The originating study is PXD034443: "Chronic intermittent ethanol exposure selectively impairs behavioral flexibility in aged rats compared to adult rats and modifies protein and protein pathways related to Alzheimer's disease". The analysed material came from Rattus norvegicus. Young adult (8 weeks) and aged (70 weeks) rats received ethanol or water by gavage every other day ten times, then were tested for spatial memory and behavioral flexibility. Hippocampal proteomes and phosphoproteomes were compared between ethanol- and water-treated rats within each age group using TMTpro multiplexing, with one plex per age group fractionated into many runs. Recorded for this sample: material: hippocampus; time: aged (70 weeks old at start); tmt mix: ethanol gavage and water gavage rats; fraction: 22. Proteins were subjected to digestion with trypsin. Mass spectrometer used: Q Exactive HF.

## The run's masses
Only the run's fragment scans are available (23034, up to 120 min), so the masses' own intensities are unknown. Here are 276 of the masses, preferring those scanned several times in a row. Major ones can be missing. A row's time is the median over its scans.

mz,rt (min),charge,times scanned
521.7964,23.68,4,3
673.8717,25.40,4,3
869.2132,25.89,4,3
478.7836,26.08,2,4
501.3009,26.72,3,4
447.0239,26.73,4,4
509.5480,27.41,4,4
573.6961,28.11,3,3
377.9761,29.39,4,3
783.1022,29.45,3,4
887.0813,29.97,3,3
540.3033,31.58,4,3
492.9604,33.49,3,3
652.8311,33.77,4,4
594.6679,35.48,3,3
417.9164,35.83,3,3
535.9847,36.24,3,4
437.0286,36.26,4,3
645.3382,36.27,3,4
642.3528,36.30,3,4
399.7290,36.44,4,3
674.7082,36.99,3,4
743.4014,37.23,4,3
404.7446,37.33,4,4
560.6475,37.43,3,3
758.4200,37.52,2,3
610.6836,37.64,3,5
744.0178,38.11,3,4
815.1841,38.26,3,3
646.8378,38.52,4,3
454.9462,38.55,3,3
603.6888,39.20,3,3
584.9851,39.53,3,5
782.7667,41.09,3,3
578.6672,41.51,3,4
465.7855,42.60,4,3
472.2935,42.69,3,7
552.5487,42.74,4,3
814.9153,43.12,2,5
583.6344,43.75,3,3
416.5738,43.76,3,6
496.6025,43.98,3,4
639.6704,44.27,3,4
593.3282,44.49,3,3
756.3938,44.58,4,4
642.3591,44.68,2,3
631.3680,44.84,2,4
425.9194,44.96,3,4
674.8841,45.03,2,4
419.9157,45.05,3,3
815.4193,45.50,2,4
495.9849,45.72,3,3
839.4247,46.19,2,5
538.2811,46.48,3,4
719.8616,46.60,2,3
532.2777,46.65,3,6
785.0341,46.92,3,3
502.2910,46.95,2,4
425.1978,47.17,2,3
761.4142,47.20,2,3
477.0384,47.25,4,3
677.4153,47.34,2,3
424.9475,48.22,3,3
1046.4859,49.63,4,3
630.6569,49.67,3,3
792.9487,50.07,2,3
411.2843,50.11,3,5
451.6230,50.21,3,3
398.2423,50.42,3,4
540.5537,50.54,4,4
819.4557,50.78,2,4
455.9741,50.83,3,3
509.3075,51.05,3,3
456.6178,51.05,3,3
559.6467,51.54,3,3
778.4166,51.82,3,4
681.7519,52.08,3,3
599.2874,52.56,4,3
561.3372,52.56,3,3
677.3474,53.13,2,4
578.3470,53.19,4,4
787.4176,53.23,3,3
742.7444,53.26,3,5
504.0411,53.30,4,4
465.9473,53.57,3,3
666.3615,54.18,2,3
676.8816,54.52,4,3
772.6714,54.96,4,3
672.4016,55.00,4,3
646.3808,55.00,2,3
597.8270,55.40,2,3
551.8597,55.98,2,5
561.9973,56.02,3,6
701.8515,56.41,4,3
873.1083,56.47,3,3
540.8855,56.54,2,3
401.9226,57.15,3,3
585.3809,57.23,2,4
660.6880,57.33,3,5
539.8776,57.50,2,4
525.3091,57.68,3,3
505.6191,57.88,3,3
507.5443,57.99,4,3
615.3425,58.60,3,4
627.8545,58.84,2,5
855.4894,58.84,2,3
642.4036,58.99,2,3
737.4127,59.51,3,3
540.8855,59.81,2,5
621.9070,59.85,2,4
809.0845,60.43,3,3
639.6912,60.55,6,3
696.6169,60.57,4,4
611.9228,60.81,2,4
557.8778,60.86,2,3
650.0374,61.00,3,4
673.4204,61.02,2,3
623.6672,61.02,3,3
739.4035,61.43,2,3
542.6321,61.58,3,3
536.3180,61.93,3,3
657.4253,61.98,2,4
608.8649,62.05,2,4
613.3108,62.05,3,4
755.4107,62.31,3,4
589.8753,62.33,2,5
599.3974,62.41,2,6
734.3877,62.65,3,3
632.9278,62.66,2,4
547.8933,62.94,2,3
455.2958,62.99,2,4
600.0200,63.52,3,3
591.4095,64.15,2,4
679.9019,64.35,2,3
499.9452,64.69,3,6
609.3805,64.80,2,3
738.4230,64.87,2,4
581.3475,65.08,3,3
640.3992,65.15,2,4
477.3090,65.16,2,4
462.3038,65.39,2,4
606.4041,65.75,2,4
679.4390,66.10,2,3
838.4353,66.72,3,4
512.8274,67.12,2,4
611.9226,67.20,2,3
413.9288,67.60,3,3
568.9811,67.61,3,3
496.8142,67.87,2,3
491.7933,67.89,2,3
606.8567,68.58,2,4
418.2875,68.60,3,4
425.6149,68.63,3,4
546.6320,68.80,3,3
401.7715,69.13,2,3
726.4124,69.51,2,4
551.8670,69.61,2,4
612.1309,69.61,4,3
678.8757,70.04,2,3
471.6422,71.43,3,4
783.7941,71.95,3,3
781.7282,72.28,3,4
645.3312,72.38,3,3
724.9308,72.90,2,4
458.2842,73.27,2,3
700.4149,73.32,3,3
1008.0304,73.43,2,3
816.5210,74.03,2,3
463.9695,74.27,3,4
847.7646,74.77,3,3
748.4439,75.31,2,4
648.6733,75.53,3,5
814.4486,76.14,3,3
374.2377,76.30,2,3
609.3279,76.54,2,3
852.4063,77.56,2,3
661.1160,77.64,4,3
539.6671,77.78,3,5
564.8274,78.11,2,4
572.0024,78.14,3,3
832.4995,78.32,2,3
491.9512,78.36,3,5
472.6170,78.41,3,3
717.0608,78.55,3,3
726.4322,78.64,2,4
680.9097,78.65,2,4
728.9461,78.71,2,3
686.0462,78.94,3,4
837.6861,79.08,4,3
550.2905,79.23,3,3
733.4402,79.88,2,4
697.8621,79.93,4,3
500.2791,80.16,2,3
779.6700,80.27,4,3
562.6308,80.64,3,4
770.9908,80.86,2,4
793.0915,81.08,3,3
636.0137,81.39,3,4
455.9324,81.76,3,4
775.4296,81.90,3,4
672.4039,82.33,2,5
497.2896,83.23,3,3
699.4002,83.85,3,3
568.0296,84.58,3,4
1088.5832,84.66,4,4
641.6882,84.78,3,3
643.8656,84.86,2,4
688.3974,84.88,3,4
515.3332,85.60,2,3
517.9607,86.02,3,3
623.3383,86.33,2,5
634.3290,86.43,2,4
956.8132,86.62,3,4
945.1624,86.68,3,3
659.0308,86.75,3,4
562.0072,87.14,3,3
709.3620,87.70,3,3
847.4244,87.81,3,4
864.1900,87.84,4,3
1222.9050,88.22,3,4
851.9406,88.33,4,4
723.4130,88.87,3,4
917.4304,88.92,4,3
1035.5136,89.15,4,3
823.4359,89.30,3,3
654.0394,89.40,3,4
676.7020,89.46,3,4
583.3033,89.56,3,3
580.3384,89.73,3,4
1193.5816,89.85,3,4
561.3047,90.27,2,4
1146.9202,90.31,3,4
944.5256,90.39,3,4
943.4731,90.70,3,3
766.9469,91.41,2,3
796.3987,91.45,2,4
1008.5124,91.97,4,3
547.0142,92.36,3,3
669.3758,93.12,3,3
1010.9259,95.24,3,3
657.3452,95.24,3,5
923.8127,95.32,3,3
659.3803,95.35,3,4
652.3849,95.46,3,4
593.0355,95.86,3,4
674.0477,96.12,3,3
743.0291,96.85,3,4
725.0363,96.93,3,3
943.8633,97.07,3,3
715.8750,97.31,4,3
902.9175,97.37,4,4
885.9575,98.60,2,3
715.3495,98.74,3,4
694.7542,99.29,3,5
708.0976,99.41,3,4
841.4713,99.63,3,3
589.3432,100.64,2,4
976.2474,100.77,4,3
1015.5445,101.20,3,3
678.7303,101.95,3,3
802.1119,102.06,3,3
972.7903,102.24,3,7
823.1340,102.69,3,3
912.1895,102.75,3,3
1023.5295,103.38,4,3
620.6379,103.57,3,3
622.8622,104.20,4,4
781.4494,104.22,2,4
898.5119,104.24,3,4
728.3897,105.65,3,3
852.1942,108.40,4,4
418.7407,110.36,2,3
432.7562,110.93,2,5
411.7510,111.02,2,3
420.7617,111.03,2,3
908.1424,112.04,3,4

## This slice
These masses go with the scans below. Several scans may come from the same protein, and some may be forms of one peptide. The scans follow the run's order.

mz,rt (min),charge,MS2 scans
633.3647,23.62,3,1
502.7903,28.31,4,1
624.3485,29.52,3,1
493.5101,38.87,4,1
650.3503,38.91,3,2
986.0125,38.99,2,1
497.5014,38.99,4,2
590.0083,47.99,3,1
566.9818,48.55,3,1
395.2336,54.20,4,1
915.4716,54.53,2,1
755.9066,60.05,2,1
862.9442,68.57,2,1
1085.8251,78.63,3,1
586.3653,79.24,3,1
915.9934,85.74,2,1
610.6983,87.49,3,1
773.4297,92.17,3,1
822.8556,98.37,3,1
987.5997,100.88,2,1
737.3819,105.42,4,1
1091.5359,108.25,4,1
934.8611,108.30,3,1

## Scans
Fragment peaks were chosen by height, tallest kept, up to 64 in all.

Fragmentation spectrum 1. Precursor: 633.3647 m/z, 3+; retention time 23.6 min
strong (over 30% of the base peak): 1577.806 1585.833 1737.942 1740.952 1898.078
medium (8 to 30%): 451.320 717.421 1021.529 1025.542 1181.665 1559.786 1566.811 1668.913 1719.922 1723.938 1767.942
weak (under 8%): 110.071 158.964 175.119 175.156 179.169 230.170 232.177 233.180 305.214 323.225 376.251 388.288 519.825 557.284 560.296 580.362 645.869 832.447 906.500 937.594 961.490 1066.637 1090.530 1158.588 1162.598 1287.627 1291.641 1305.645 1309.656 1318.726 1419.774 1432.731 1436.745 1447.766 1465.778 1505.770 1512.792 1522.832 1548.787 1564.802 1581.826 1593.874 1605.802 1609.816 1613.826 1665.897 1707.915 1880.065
Peak annotations: y1 at 451.320; y2 at 580.362; y3 at 717.421; y4 at 832.447; y5 at 961.490; y6 at 1090.530; y7 at 1522.832; b1 at 376.251; b3 at 937.594; b4 at 1066.637; b5 at 1181.665; b6 at 1318.726; b7 at 1447.766; a7 at 1419.774; parent at 1898.078; imm(H) at 110.071; whole tag at 305.214
Assignment: [TMTpro]-AK[TMTpro]EEDHEK[TMTpro] (99%)

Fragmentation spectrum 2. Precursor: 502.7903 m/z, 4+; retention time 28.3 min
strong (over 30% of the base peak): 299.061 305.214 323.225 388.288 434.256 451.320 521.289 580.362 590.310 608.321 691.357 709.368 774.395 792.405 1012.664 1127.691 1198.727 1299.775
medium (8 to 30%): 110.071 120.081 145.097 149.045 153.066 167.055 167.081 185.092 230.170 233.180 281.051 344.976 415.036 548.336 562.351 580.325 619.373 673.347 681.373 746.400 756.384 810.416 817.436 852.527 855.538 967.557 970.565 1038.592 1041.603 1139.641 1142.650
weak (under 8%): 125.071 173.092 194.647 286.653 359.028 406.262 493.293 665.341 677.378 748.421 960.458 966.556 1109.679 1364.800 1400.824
Peak annotations: y1 at 451.320; y2 at 580.362; y3 at 1012.664; y4 at 1127.691; y5 at 1198.727; y6 at 1299.775; y7 at 1400.824; b1 at 434.256; b2 at 521.289; b3 at 608.321; b4 at 709.368; b5 at 810.416; y2-H2O at 562.351; y4-H2O at 1109.679; b3-H2O at 590.310; b4-H2O at 691.357; b5-H2O at 792.405; a1 at 406.262; a2 at 493.293; a3 at 580.325; a4 at 681.373; int TA-CO at 145.097; int TA at 173.092; int DK[TMTpro] at 548.336; int ADK[TMTpro] at 619.373; int DK[TMTpro]E at 677.378; int ADK[TMTpro]E at 748.421; whole tag at 305.214
Assignment: [TMTpro]-ESSTTADK[TMTpro]EK[TMTpro] (99%)

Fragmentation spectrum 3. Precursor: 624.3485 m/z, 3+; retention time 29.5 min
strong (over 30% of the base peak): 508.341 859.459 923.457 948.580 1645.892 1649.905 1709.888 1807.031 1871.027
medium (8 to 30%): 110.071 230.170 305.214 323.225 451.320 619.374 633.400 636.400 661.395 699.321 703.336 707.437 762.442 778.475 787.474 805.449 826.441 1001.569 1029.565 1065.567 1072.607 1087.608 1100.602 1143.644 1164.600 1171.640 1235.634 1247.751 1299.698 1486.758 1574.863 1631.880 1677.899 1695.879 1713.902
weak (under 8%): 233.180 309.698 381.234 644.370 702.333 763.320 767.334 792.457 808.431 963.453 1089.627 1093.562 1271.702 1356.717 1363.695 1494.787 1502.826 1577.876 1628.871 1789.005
Peak annotations: y1 at 451.320; y2 at 508.341; y3 at 636.400; y4 at 707.437; y5 at 778.475; y7 at 948.580; b3 at 661.395; b4 at 808.431; b5 at 923.457; b7 at 1093.562; b8 at 1164.600; b9 at 1235.634; b10 at 1363.695; y3-NH3 at 619.374; b3-NH3 at 644.370; b5-CH4SO at 859.459; b6-NH3 at 963.453; b7-CH4SO at 1029.565; b8-CH4SO at 1100.602; b9-CH4SO at 1171.640; b10-CH4SO at 1299.698; b11-CH4SO at 1356.717; a3 at 633.400; a7 at 1065.567; parent at 1871.027; whole tag at 305.214
Assignment: [TMTpro]-RAEM[Oxidation]N[Deamidated]GLAAQGK[TMTpro] (99%)

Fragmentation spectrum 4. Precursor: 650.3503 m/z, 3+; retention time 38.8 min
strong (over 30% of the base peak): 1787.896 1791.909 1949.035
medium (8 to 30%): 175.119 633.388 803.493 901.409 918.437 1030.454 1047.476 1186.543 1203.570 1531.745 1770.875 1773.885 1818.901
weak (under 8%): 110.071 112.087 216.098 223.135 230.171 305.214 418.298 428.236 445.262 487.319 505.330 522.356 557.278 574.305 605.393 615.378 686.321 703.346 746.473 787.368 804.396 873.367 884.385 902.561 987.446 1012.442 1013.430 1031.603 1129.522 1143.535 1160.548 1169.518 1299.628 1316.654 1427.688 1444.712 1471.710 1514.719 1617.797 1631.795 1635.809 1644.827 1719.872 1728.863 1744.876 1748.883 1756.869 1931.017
Peak annotations: y1 at 175.119; y3 at 445.262; y3++ at 223.135; y4 at 574.305; y5 at 703.346; y6 at 804.396; y7 at 918.437; y8 at 1047.476; y10 at 1203.570; y11 at 1316.654; y12 at 1444.712; y13 at 1531.745; b1 at 418.298; b2 at 505.330; b3 at 633.388; b4 at 746.473; b5 at 803.493; b6 at 902.561; b7 at 1031.603; y3-NH3 at 428.236; y4-NH3 at 557.278; y5-NH3 at 686.321; y6-NH3 at 787.368; y7-NH3 at 901.409; y8-NH3 at 1030.454; y9-NH3 at 1129.522; y10-NH3 at 1186.543; y11-NH3 at 1299.628; y12-NH3 at 1427.688; y13-NH3 at 1514.719; b2-H2O at 487.319; b3-H2O at 615.378; a3 at 605.393; parent at 1949.035; imm(R-NH3) at 112.087; whole tag at 305.214
Assignment: [TMTpro]-LSQIGVENTEENRR (99%)

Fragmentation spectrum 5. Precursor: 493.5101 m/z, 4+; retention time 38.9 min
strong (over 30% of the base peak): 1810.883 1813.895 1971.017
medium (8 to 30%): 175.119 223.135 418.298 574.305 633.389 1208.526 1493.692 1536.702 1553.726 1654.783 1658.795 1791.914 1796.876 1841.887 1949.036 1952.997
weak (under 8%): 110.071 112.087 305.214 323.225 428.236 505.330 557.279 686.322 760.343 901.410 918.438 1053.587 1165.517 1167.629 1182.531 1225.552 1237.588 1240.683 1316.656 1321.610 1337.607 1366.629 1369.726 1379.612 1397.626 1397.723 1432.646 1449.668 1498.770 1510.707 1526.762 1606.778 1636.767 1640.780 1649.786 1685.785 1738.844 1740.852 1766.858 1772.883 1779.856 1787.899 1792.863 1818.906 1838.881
Against scan 4, this peptide measures about 21.98 Da heavier. Shared peaks include scan 4's b1, b2, b3, y1, y3++, y4 and y7. Shifted by that mass: scan 4's b7 to 1053.587, y10 to 1225.552, y13 to 1553.726.
Peak annotations: y1 at 175.119; y3++ at 223.135; y4 at 574.305; y7 at 918.438; y10 at 1225.552; y13 at 1553.726; b1 at 418.298; b2 at 505.330; b3 at 633.389; b7 at 1053.587; b8 at 1167.629; b10 at 1397.723; b11 at 1526.762; y3-NH3 at 428.236; y4-NH3 at 557.279; y5-NH3 at 686.322; y7-NH3 at 901.410; y10-NH3 at 1208.526; y11-NH3 at 1321.610; y12-NH3 at 1449.668; y13-NH3 at 1536.702; a10 at 1369.726; a11 at 1498.770; parent at 1971.017; imm(R-NH3) at 112.087; whole tag at 305.214
Assignment: [TMTpro]-LSQIGVENTEENRR, carrying a sodium ion in place of a proton (+21.982 Da) at an undetermined site (90%)

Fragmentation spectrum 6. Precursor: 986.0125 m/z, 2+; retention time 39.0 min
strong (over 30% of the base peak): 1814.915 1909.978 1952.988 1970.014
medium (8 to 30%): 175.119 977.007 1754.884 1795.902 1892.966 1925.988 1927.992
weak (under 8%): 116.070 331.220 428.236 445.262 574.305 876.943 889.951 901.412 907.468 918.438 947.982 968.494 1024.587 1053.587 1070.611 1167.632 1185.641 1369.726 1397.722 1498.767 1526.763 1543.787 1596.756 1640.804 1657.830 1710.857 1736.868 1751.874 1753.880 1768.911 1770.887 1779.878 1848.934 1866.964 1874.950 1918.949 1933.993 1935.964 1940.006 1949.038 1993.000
Peak annotations: y1 at 175.119; y2 at 331.220; y3 at 445.262; y4 at 574.305; y7 at 918.438; b7 at 1053.587; b8 at 1167.632; b10 at 1397.722; b11 at 1526.763; b12 at 1640.804; y3-NH3 at 428.236; y7-NH3 at 901.412; b13-NH3 at 1779.878; b13-H2O++ at 889.951; a10 at 1369.726; a11 at 1498.767; parent-H2O++ at 977.007
Assignment: [TMTpro]-LSQIGVENTEENRR with a sodium ion in place of a proton (+21.982 Da) (unlocalised) (40%)

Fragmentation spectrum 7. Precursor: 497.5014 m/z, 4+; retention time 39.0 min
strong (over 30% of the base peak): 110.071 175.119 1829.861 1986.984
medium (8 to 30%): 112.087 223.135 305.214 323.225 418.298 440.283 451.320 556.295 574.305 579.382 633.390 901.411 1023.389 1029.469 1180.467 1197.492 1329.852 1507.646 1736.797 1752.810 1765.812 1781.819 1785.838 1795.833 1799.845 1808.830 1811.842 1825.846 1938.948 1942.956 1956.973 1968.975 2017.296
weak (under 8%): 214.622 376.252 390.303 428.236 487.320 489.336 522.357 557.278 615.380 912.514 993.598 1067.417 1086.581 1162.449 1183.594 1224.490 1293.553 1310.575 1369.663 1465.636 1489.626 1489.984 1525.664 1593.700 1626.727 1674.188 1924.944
Peak annotations: y1 at 175.119; y3++ at 223.135; y4 at 574.305; b1 at 418.298; b3 at 633.390; b8 at 1183.594; y3-NH3 at 428.236; y3-NH3++ at 214.622; y4-H2O at 556.295; y4-NH3 at 557.278; y7-NH3 at 901.411; y8-H2O at 1067.417; y10-NH3 at 1224.490; y12-NH3 at 1465.636; b2-H2O at 487.320; b3-H2O at 615.380; b13-NH3 at 1795.833; a1 at 390.303; parent at 1986.984; imm(R-NH3) at 112.087; whole tag at 305.214
Assignment: [TMTpro]-LSQIGVENTEENRR, carrying a calcium ion in place of two protons (+37.947 Da) at an undetermined site (40%)

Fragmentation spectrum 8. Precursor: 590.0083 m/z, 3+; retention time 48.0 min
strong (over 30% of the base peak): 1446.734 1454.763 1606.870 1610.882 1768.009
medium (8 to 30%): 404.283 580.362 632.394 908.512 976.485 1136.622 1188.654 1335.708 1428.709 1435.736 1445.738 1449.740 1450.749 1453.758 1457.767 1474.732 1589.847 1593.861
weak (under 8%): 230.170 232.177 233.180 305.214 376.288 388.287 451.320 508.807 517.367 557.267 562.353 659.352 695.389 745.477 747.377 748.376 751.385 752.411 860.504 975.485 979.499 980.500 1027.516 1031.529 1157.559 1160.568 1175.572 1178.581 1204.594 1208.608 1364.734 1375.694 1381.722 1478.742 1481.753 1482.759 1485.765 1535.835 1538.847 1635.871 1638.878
Peak annotations: y1 at 451.320; y2 at 580.362; y3 at 695.389; y4 at 752.411; y5 at 908.512; y7 at 1136.622; y9 at 1364.734; b1 at 404.283; b2 at 517.367; b3 at 632.394; b4 at 745.477; b5 at 860.504; b6++ at 508.807; b8 at 1188.654; b9++ at 659.352; y2-H2O at 562.353; a1 at 376.288; parent at 1768.009; whole tag at 305.214
Assignment: [TMTpro]-VIDIDRGDEK[TMTpro] (99%)

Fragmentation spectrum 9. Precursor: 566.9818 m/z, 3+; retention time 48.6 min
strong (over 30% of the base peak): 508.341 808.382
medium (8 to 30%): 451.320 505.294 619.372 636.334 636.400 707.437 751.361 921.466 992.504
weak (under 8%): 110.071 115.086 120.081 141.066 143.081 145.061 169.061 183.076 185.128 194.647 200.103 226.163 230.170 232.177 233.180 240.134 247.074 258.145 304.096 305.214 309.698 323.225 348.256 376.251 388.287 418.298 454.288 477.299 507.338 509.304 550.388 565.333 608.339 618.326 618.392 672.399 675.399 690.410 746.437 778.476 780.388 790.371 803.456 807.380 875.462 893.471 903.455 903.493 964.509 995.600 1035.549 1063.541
Against scan 3, the neutral mass is about 172.10 Da lighter. The peaks in common include that scan's y1, y2, y3, y4 and y5. Shifted by that mass: that scan's b4 to 636.334 (b3 here), b5 to 751.361 (b4 here), b7 to 921.466 (b6 here), b8 to 992.504 (b7 here), b9 to 1063.541 (b8 here).
Peak annotations: y1 at 451.320; y1++ at 226.163; y2 at 508.341; y3 at 636.400; y4 at 707.437; y5 at 778.476; b1 at 376.251; b2 at 505.294; b3 at 636.334; b4 at 751.361; b5 at 808.382; b6 at 921.466; b7 at 992.504; b8 at 1063.541; y3-H2O at 618.392; y3-NH3 at 619.372; y4-NH3 at 690.410; b3-H2O at 618.326; b5-H2O at 790.371; b6-H2O at 903.455; a1 at 348.256; a2 at 477.299; a3 at 608.339; a5 at 780.388; a6 at 893.471; a7 at 964.509; a8 at 1035.549; int AA-CO at 115.086; int AA at 143.081; int LA at 185.128; int AQ at 200.103; int MN[Deamidated] at 247.074; int MN[Deamidated]G at 304.096; whole tag at 305.214
Assignment: [TMTpro]-AEMN[Deamidated]GLAAQGK[TMTpro] (99%)

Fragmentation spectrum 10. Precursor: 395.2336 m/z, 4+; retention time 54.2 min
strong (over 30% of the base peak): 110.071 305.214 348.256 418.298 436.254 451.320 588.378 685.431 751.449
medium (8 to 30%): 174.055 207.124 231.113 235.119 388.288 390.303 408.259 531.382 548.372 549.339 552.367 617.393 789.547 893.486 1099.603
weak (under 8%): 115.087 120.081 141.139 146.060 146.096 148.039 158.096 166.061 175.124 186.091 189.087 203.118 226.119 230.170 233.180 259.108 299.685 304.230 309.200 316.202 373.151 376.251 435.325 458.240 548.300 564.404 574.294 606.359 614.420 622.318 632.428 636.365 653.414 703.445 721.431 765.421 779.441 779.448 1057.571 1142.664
Peak annotations: y1 at 451.320; y2 at 588.378; y3 at 685.431; y7 at 1142.664; b1 at 436.254; b2 at 549.339; b4 at 779.448; b5 at 893.486; a1 at 408.259; a4 at 751.449; int LT[Dehydrated]FN at 458.240; imm(H) at 110.071; imm(F) at 120.081; whole tag at 305.214
Assignment: [TMTpro]-MLT[Dehydrated]FNPHK[TMTpro] (85%)

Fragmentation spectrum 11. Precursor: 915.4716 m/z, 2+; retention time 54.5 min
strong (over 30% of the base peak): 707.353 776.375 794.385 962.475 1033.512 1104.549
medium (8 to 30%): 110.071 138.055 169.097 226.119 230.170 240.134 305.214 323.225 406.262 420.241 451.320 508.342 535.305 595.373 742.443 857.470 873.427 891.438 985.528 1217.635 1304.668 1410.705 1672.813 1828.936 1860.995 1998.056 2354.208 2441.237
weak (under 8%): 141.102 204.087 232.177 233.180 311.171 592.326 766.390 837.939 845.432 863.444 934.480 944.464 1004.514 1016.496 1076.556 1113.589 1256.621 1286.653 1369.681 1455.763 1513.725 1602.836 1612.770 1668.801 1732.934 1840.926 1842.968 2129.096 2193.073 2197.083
Peak annotations: none made
Assignment: no confident match

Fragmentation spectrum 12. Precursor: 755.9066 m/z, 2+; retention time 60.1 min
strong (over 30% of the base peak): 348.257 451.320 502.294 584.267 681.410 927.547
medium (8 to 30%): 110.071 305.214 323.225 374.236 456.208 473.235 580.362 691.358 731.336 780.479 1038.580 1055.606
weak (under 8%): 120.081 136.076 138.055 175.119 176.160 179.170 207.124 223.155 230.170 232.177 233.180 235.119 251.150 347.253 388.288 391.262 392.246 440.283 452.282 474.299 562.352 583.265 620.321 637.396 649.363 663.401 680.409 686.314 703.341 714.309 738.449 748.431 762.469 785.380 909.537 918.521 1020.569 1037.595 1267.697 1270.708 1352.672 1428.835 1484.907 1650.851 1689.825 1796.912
Peak annotations: y1 at 451.320; y2 at 580.362; y3 at 681.410; y4 at 780.479; y5 at 927.547; y6 at 1055.606; b1 at 456.208; b2 at 584.267; b3 at 731.336; y2-H2O at 562.352; y3-H2O at 663.401; y4-H2O at 762.469; y5-H2O at 909.537; y6-H2O at 1037.595; y6-NH3 at 1038.580; b3-NH3 at 714.309; a3 at 703.341; imm(F) at 120.081; whole tag at 305.214
Assignment: [TMTpro]-C[Trioxidation]QFVTEK[TMTpro] (90%)

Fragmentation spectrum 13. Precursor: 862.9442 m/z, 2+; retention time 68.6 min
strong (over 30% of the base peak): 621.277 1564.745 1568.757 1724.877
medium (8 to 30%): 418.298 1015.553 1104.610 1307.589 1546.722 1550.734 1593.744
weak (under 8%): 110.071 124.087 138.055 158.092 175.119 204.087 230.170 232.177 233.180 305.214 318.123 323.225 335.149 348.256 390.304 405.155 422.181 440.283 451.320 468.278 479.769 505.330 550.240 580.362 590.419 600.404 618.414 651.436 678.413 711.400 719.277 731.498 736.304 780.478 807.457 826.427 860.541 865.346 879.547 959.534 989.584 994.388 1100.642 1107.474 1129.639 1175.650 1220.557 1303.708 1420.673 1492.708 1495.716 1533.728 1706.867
Peak annotations: y1 at 175.119; y2 at 335.149; y3 at 422.181; y4 at 550.240; y5 at 621.277; y6 at 736.304; y7 at 865.346; y8 at 994.388; y9 at 1107.474; y10 at 1220.557; y11 at 1307.589; b1 at 418.298; b2 at 505.330; b3 at 618.414; b4 at 731.498; b5 at 860.541; b6 at 989.584; b7 at 1104.610; b8 at 1175.650; b9 at 1303.708; y1-NH3 at 158.092; y2-NH3 at 318.123; y3-NH3 at 405.155; y6-NH3 at 719.277; b3-H2O at 600.404; a1 at 390.304; a3 at 590.419; parent at 1724.877; whole tag at 305.214
Assignment: [TMTpro]-LSLLEEDAQSC[Carbamidomethyl]R (99%)

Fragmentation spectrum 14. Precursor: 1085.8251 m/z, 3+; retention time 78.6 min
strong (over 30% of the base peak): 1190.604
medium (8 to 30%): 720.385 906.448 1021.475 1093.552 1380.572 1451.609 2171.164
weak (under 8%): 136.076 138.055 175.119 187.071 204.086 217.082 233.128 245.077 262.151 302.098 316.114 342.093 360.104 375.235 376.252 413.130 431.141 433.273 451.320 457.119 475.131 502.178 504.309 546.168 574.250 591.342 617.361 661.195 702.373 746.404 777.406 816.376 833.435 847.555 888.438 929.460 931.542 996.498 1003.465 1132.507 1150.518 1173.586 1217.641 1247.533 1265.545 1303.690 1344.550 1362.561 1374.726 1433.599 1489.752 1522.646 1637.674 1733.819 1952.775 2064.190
Peak annotations: y1 at 175.119; y2 at 262.151; y3 at 375.235; y5 at 617.361; y6 at 746.404; y7 at 833.435; y8 at 996.498; y9 at 1093.552; y10 at 1190.604; y11 at 1303.690; y12 at 1374.726; y13 at 1489.752; y15 at 1733.819; b1 at 376.252; b2 at 433.273; b3 at 504.309; b4 at 591.342; b5 at 720.385; b6 at 777.406; b7 at 906.448; b8 at 1021.475; b9 at 1150.518; b10 at 1265.545; b11 at 1380.572; b12 at 1451.609; b13 at 1522.646; b14 at 1637.674; b17 at 1952.775; y10-NH3 at 1173.586; b5-H2O at 702.373; b7-H2O at 888.438; b8-H2O at 1003.465; b9-H2O at 1132.507; b10-H2O at 1247.533; b11-H2O at 1362.561; b12-H2O at 1433.599; int EG at 187.071; int SE at 217.082; int ED at 245.077; int GED at 302.098; int EGE at 316.114; int DED-H2O at 342.093; int DED at 360.104; int EGED at 431.141; int DEDD at 475.131; int PPYSE at 574.250; imm(Y) at 136.076
Assignment: [TMTpro]-AGASEGEDEDDAADEDALPPYSELELSR (99%)

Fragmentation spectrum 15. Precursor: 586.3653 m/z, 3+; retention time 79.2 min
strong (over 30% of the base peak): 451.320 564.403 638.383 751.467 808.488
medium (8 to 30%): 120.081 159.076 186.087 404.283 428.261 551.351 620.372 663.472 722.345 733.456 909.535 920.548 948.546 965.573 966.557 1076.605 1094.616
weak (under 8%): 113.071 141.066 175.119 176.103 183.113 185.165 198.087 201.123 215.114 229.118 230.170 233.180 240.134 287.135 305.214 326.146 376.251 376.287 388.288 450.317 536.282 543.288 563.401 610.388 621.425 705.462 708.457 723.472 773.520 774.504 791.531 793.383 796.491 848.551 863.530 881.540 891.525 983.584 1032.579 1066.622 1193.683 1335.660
Peak annotations: y1 at 451.320; y2 at 564.403; y3 at 663.472; y4 at 791.531; y5 at 848.551; b1 at 404.283; b2 at 551.351; b3 at 638.383; b4 at 751.467; b5 at 808.488; b6 at 909.535; b7 at 966.557; b8 at 1094.616; b9 at 1193.683; y4-H2O at 773.520; y4-NH3 at 774.504; b3-H2O at 620.372; b4-H2O at 733.456; b6-H2O at 891.525; b7-H2O at 948.546; b8-H2O at 1076.605; a1 at 376.287; a3 at 610.388; a4 at 723.472; a6 at 881.540; a8 at 1066.622; int GT-H2O at 141.066; int GT at 159.076; int SL-H2O at 183.113; int GQ at 186.087; int SL at 201.123; int TGQ at 287.135; imm(F) at 120.081; whole tag at 305.214
Assignment: [TMTpro]-VFSLGTGQVIK[TMTpro] (99%)

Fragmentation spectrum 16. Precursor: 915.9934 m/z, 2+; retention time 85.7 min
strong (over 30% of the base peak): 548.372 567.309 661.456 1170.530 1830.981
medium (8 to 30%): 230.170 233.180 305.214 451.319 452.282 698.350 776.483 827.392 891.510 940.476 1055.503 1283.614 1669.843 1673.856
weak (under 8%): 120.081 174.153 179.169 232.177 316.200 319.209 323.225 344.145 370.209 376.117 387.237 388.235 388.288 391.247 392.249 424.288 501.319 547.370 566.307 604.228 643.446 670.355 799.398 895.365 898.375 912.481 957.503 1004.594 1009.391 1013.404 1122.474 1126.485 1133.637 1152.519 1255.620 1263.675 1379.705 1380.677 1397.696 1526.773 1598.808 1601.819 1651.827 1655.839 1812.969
Peak annotations: y1 at 451.319; y2 at 548.372; y3 at 661.456; y4 at 776.483; y5 at 891.510; y6 at 1004.594; y7 at 1133.637; y9 at 1379.705; b1 at 452.282; b2 at 567.309; b3 at 698.350; b4 at 827.392; b5 at 940.476; b6 at 1055.503; b7 at 1170.530; b8 at 1283.614; b9 at 1380.677; y3-H2O at 643.446; b7-H2O at 1152.519; a1 at 424.288; a3 at 670.355; a4 at 799.398; a5 at 912.481; a8 at 1255.620; parent at 1830.981; int LDD at 344.145; int DME at 376.117; imm(F) at 120.081; whole tag at 305.214
Assignment: [TMTpro]-FDMELDDLPK[TMTpro] (99%)

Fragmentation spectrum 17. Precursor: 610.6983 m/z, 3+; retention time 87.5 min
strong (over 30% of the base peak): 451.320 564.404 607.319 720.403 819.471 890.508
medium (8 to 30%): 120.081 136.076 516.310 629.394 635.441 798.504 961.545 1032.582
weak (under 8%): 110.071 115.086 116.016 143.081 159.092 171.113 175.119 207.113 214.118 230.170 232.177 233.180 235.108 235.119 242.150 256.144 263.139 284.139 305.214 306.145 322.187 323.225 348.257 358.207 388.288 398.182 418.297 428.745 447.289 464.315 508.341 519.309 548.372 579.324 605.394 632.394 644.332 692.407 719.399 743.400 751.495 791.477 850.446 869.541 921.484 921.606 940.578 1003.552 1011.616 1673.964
Peak annotations: y1 at 451.320; y2 at 564.404; y3 at 635.441; y4 at 798.504; y5 at 869.541; y6 at 940.578; y7 at 1011.616; y10++ at 692.407; b2 at 447.289; b3 at 607.319; b4 at 720.403; b5 at 819.471; b6 at 890.508; b7 at 961.545; b8 at 1032.582; a1 at 348.257; a3 at 579.324; a5 at 791.477; int AA-CO at 115.086; int AA at 143.081; int VA at 171.113; int AY-CO at 207.113; int AAA at 214.118; int AY at 235.108; int VAA at 242.150; int AAY at 306.145; imm(Y) at 136.076; whole tag at 305.214
Assignment: [TMTpro]-AAC[Carbamidomethyl]LVAAAYALK[TMTpro] (99%)

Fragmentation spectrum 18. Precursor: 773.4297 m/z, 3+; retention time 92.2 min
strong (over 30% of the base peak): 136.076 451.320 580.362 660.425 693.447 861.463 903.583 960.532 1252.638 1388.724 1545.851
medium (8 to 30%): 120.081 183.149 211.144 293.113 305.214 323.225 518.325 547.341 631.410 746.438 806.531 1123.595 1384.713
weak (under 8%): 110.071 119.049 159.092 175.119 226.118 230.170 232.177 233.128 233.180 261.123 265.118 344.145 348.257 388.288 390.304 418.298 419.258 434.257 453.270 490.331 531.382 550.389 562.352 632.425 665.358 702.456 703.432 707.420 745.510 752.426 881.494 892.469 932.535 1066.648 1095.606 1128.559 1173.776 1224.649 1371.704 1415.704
Peak annotations: y1 at 451.320; y2 at 580.362; y3 at 693.447; y4 at 806.531; y5 at 903.583; y6 at 1066.648; b1 at 419.258; b2 at 518.325; b3 at 631.410; b4 at 746.438; b5 at 861.463; b6 at 960.532; b7 at 1123.595; b8 at 1252.638; b9 at 1415.704; y2-H2O at 562.352; y12-NH3++ at 892.469; a2 at 490.331; a6 at 932.535; a7 at 1095.606; a8 at 1224.649; int PI-CO at 183.149; int PI at 211.144; int YP-CO at 233.128; int YP at 261.123; int YE-CO at 265.118; int YE at 293.113; int LDD at 344.145; int PILE at 453.270; imm(Y) at 136.076; whole tag at 305.214
Assignment: [TMTpro]-NVLDDVYEYPILEK[TMTpro] (99%)

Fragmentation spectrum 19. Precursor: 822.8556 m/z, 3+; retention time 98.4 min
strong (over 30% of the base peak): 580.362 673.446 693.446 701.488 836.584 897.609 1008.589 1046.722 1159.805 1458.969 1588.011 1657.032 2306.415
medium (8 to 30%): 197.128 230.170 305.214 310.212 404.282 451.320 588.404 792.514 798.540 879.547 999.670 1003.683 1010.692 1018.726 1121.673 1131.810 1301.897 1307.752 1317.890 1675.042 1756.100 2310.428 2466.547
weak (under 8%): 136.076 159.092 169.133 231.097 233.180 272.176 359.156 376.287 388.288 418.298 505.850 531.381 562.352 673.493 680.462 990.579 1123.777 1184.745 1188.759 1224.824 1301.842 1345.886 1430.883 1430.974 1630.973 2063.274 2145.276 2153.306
Peak annotations: y1 at 451.320; y2 at 580.362; y3 at 693.446; y4 at 792.514; y5 at 879.547; y6 at 1008.589; y7 at 1121.673; y8 at 1307.752; y11 at 1630.973; y12 at 2063.274; b1 at 404.282; b2 at 836.584; b4 at 1046.722; b5 at 1159.805; b6 at 1345.886; b6++ at 673.446; b7 at 1458.969; b8 at 1588.011; b9 at 1675.042; y2-H2O at 562.352; y6-H2O at 990.579; b9-H2O at 1657.032; b10-H2O at 1756.100; a1 at 376.287; a4 at 1018.726; a5 at 1131.810; a6 at 1317.890; a7 at 1430.974; parent at 2466.547; imm(W) at 159.092; whole tag at 305.214
Assignment: [TMTpro]-VK[TMTpro]PLIWIESVIEK[TMTpro] (99%)

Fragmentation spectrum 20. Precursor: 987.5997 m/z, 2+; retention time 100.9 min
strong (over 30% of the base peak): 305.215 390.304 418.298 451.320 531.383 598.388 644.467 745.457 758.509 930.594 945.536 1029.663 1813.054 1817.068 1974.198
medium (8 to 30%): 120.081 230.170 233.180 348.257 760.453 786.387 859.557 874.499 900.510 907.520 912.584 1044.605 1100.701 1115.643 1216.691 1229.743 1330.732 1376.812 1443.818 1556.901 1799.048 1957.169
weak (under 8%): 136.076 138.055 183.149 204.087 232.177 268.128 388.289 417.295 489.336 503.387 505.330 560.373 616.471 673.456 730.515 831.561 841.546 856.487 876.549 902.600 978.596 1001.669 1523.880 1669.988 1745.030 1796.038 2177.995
Peak annotations: y1 at 451.320; y2 at 598.388; y3 at 745.457; y4 at 874.499; y5 at 945.536; y6 at 1044.605; y7 at 1115.643; y8 at 1216.691; y9 at 1330.732; y10 at 1443.818; y11 at 1556.901; b1 at 418.298; b2 at 531.383; b3 at 644.467; b4 at 758.509; b5 at 859.557; b6 at 930.594; b7 at 1029.663; b8 at 1100.701; b9 at 1229.743; b10 at 1376.812; b11 at 1523.880; y4-H2O at 856.487; b5-H2O at 841.546; b6-H2O at 912.584; a1 at 390.304; a2 at 503.387; a3 at 616.471; a4 at 730.515; a5 at 831.561; a6 at 902.600; a7 at 1001.669; parent-H2O++ at 978.596; parent at 1974.198; imm(F) at 120.081; whole tag at 305.215
Assignment: [TMTpro]-IILNTAVAEFFK[TMTpro] (99%)

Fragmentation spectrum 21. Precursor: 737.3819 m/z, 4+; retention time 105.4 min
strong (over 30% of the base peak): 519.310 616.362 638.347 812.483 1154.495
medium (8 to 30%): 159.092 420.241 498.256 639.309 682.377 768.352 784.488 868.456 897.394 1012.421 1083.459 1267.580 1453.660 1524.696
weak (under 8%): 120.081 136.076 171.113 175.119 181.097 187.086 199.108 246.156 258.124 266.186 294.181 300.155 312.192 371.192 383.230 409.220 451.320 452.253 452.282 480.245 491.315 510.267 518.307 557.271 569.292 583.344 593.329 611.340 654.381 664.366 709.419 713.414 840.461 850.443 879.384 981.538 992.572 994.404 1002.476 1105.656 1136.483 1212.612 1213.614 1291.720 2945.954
Peak annotations: y1 at 175.119; y2 at 246.156; y3 at 409.220; y4 at 510.267; y5 at 639.309; y6 at 768.352; y7 at 897.394; y8 at 1012.421; y9 at 1083.459; y10 at 1154.495; y11 at 1267.580; y12 at 1453.660; y13 at 1524.696; b1 at 420.241; b2 at 519.310; b3 at 616.362; b4 at 713.414; b5 at 812.483; y7-H2O at 879.384; y8-H2O at 994.404; y10-H2O at 1136.483; b7-H2O at 992.572; b8-H2O at 1105.656; b10-H2O at 1291.720; a2 at 491.315; a5 at 784.488; int PT-CO at 171.113; int PT-H2O at 181.097; int PT at 199.108; int AW at 258.124; int VPP at 294.181; int LAD at 300.155; int PTL at 312.192; int ADIA at 371.192; int PTLA at 383.230; int PTLAD at 498.256; int PTLADI at 611.340; imm(Y) at 136.076; imm(W) at 159.092
Assignment: [TMTpro]-DVPPVPTLADIAWIAADEEETYAR (99%)

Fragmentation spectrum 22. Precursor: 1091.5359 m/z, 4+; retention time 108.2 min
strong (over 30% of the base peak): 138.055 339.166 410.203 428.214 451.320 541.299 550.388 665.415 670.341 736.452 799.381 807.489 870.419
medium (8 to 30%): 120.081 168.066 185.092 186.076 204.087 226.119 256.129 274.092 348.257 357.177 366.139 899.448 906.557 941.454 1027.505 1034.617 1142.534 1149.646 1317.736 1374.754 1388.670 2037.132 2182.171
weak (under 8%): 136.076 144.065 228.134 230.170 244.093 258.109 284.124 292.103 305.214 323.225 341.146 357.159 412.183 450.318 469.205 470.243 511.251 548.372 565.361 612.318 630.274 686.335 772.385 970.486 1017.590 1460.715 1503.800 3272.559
Peak annotations: y1 at 451.320; y2 at 550.388; y3 at 665.415; y4 at 736.452; y5 at 807.489; y6 at 906.557; y7 at 1034.617; y8 at 1149.646; y10 at 1317.736; y11 at 1374.754; y12 at 1503.800; b2 at 185.092; b3 at 256.129; b4 at 357.177; b5 at 428.214; b6 at 541.299; b7 at 670.341; b8 at 799.381; b9 at 870.419; b10 at 941.454; y7-NH3 at 1017.590; b4-H2O at 339.166; b5-H2O at 410.203; a3 at 228.134; int GPA at 226.119; int QD at 244.093; int QE at 258.109; int EGP at 284.124; int GPAD at 341.146; int QEGP at 412.183; int PADQV at 511.251; imm(F) at 120.081; whole tag at 305.214
Assignment: [Acetyl]-AAATALEEAAAPM[Oxidation]GALC[Carbamidomethyl]GLVQDFVMGQQEGPADQVAADVK[TMTpro] (50%); or [Acetyl]-AAATALEEAAAPMGALC[Carbamidomethyl]GLVQDFVM[Oxidation]GQQEGPADQVAADVK[TMTpro] (50%)

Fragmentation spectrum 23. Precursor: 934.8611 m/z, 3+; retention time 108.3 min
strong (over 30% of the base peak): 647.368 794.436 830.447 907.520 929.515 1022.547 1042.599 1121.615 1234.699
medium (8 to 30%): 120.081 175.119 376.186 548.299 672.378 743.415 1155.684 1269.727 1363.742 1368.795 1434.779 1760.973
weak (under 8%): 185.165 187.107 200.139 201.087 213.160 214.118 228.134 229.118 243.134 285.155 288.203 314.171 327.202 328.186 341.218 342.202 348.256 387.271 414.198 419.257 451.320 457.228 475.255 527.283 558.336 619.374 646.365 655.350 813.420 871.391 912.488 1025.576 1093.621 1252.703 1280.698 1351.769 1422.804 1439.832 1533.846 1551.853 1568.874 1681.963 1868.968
Peak annotations: y1 at 175.119; y2 at 288.203; y3 at 387.271; y5 at 558.336; y6 at 672.378; y7 at 743.415; y8 at 830.447; y9 at 929.515; y10 at 1042.599; y11 at 1155.684; y12 at 1269.727; y13 at 1368.795; y14 at 1439.832; y15 at 1568.874; y16 at 1681.963; b1 at 419.257; b2 at 548.299; b3 at 647.368; b4 at 794.436; b5 at 907.520; b6 at 1022.547; b7 at 1121.615; b8 at 1234.699; b9 at 1363.742; b10 at 1434.779; b11 at 1533.846; b13 at 1760.973; y6-NH3 at 655.350; y8-NH3 at 813.420; y9-NH3 at 912.488; y10-NH3 at 1025.576; y12-NH3 at 1252.703; y13-NH3 at 1351.769; y14-NH3 at 1422.804; y15-NH3 at 1551.853; a3 at 619.374; a7 at 1093.621; int VI-CO at 185.165; int VS at 187.107; int NL-CO at 200.139; int EA at 201.087; int VI at 213.160; int VN at 214.118; int NL at 228.134; int EV at 229.118; int IE at 243.134; int AVN at 285.155; int IEA at 314.171; int VNL at 327.202; int LDV at 328.186; int NLL at 341.218; int VIE at 342.202; int EVF at 376.186; int EAVN at 414.198; int DVIE at 457.228; int VFLD at 475.255; imm(F) at 120.081
Assignment: [TMTpro]-NEVFLDVIEAVNLLVSANGNVLR (99%)

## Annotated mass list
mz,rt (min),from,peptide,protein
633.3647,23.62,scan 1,[TMTpro]-AK[TMTpro]EEDHEK[TMTpro],Cast
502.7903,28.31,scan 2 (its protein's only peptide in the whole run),[TMTpro]-ESSTTADK[TMTpro]EK[TMTpro],Mon2 (rests on one peptide)
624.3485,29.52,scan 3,[TMTpro]-RAEM[Oxidation]N[Deamidated]GLAAQGK[TMTpro],Aldoc
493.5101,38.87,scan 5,"[TMTpro]-LSQIGVENTEENRR and a sodium ion in place of a proton (+21.982 Da), position not fixed by the fragments",Aldoc
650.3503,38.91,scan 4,[TMTpro]-LSQIGVENTEENRR,Aldoc
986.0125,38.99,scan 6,"[TMTpro]-LSQIGVENTEENRR, carrying a sodium ion in place of a proton (+21.982 Da) at an undetermined site (only a guess)","Aldoc, if the peptide is right"
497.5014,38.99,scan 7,"[TMTpro]-LSQIGVENTEENRR and a calcium ion in place of two protons (+37.947 Da), position not fixed by the fragments (only a guess)","Aldoc, if the peptide is right"
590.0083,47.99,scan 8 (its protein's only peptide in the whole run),[TMTpro]-VIDIDRGDEK[TMTpro],Aqp4 (rests on one peptide)
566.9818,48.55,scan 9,[TMTpro]-AEMN[Deamidated]GLAAQGK[TMTpro],Aldoc
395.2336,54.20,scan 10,[TMTpro]-MLT[Dehydrated]FNPHK[TMTpro],Mapk1
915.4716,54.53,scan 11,not assigned,-
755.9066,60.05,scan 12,[TMTpro]-C[Trioxidation]QFVTEK[TMTpro],Aldoc
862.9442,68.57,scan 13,[TMTpro]-LSLLEEDAQSC[Carbamidomethyl]R,Mms19
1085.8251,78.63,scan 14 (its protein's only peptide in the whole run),[TMTpro]-AGASEGEDEDDAADEDALPPYSELELSR,Ildr2 (rests on one peptide)
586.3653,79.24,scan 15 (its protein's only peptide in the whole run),[TMTpro]-VFSLGTGQVIK[TMTpro],Fkbp2 (rests on one peptide)
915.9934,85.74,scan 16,[TMTpro]-FDMELDDLPK[TMTpro],Mapk1 (or a close relative)
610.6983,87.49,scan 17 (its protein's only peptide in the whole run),[TMTpro]-AAC[Carbamidomethyl]LVAAAYALK[TMTpro],Abcd2 (rests on one peptide)
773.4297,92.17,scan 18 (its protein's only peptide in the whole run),[TMTpro]-NVLDDVYEYPILEK[TMTpro],Rapgef5 (rests on one peptide)
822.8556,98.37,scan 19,[TMTpro]-VK[TMTpro]PLIWIESVIEK[TMTpro],Ap1m1
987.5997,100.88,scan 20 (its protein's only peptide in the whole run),[TMTpro]-IILNTAVAEFFK[TMTpro],Cnot10 (rests on one peptide)
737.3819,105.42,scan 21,[TMTpro]-DVPPVPTLADIAWIAADEEETYAR,Mtfr1l
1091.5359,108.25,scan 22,[Acetyl]-AAATALEEAAAPM[Oxidation]GALC[Carbamidomethyl]GLVQDFVMGQQEGPADQVAADVK[TMTpro] (site uncertain),Mms19
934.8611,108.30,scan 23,[TMTpro]-NEVFLDVIEAVNLLVSANGNVLR,Ap1m1

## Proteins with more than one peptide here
- Scans 3, 4, 5, 9 and 12: 4 peptides of Fructose-bisphosphate aldolase C (Aldoc, P09117). These scans cover residues 44-57, 202-208 and 331-342 of its 363 residues. Scans 6 and 7 may belong here too.
- Scans 10 and 16: 2 peptides of Mitogen-activated protein kinase 1 (Mapk1, P63086). These scans cover residues 291-298 and 329-338 of its 358 residues. 1 of the peptides could also come from a close relative.
- Scans 13 and 22: 2 peptides of MMS19 nucleotide excision repair protein (Mms19, M0R6T4). These scans cover residues 2-41 and 493-504 of its 1031 residues.
- Scans 19 and 23: 2 peptides of AP-1 complex subunit mu-1 (Ap1m1, Q32Q06). These scans cover residues 169-191 and 273-285 of its 423 residues.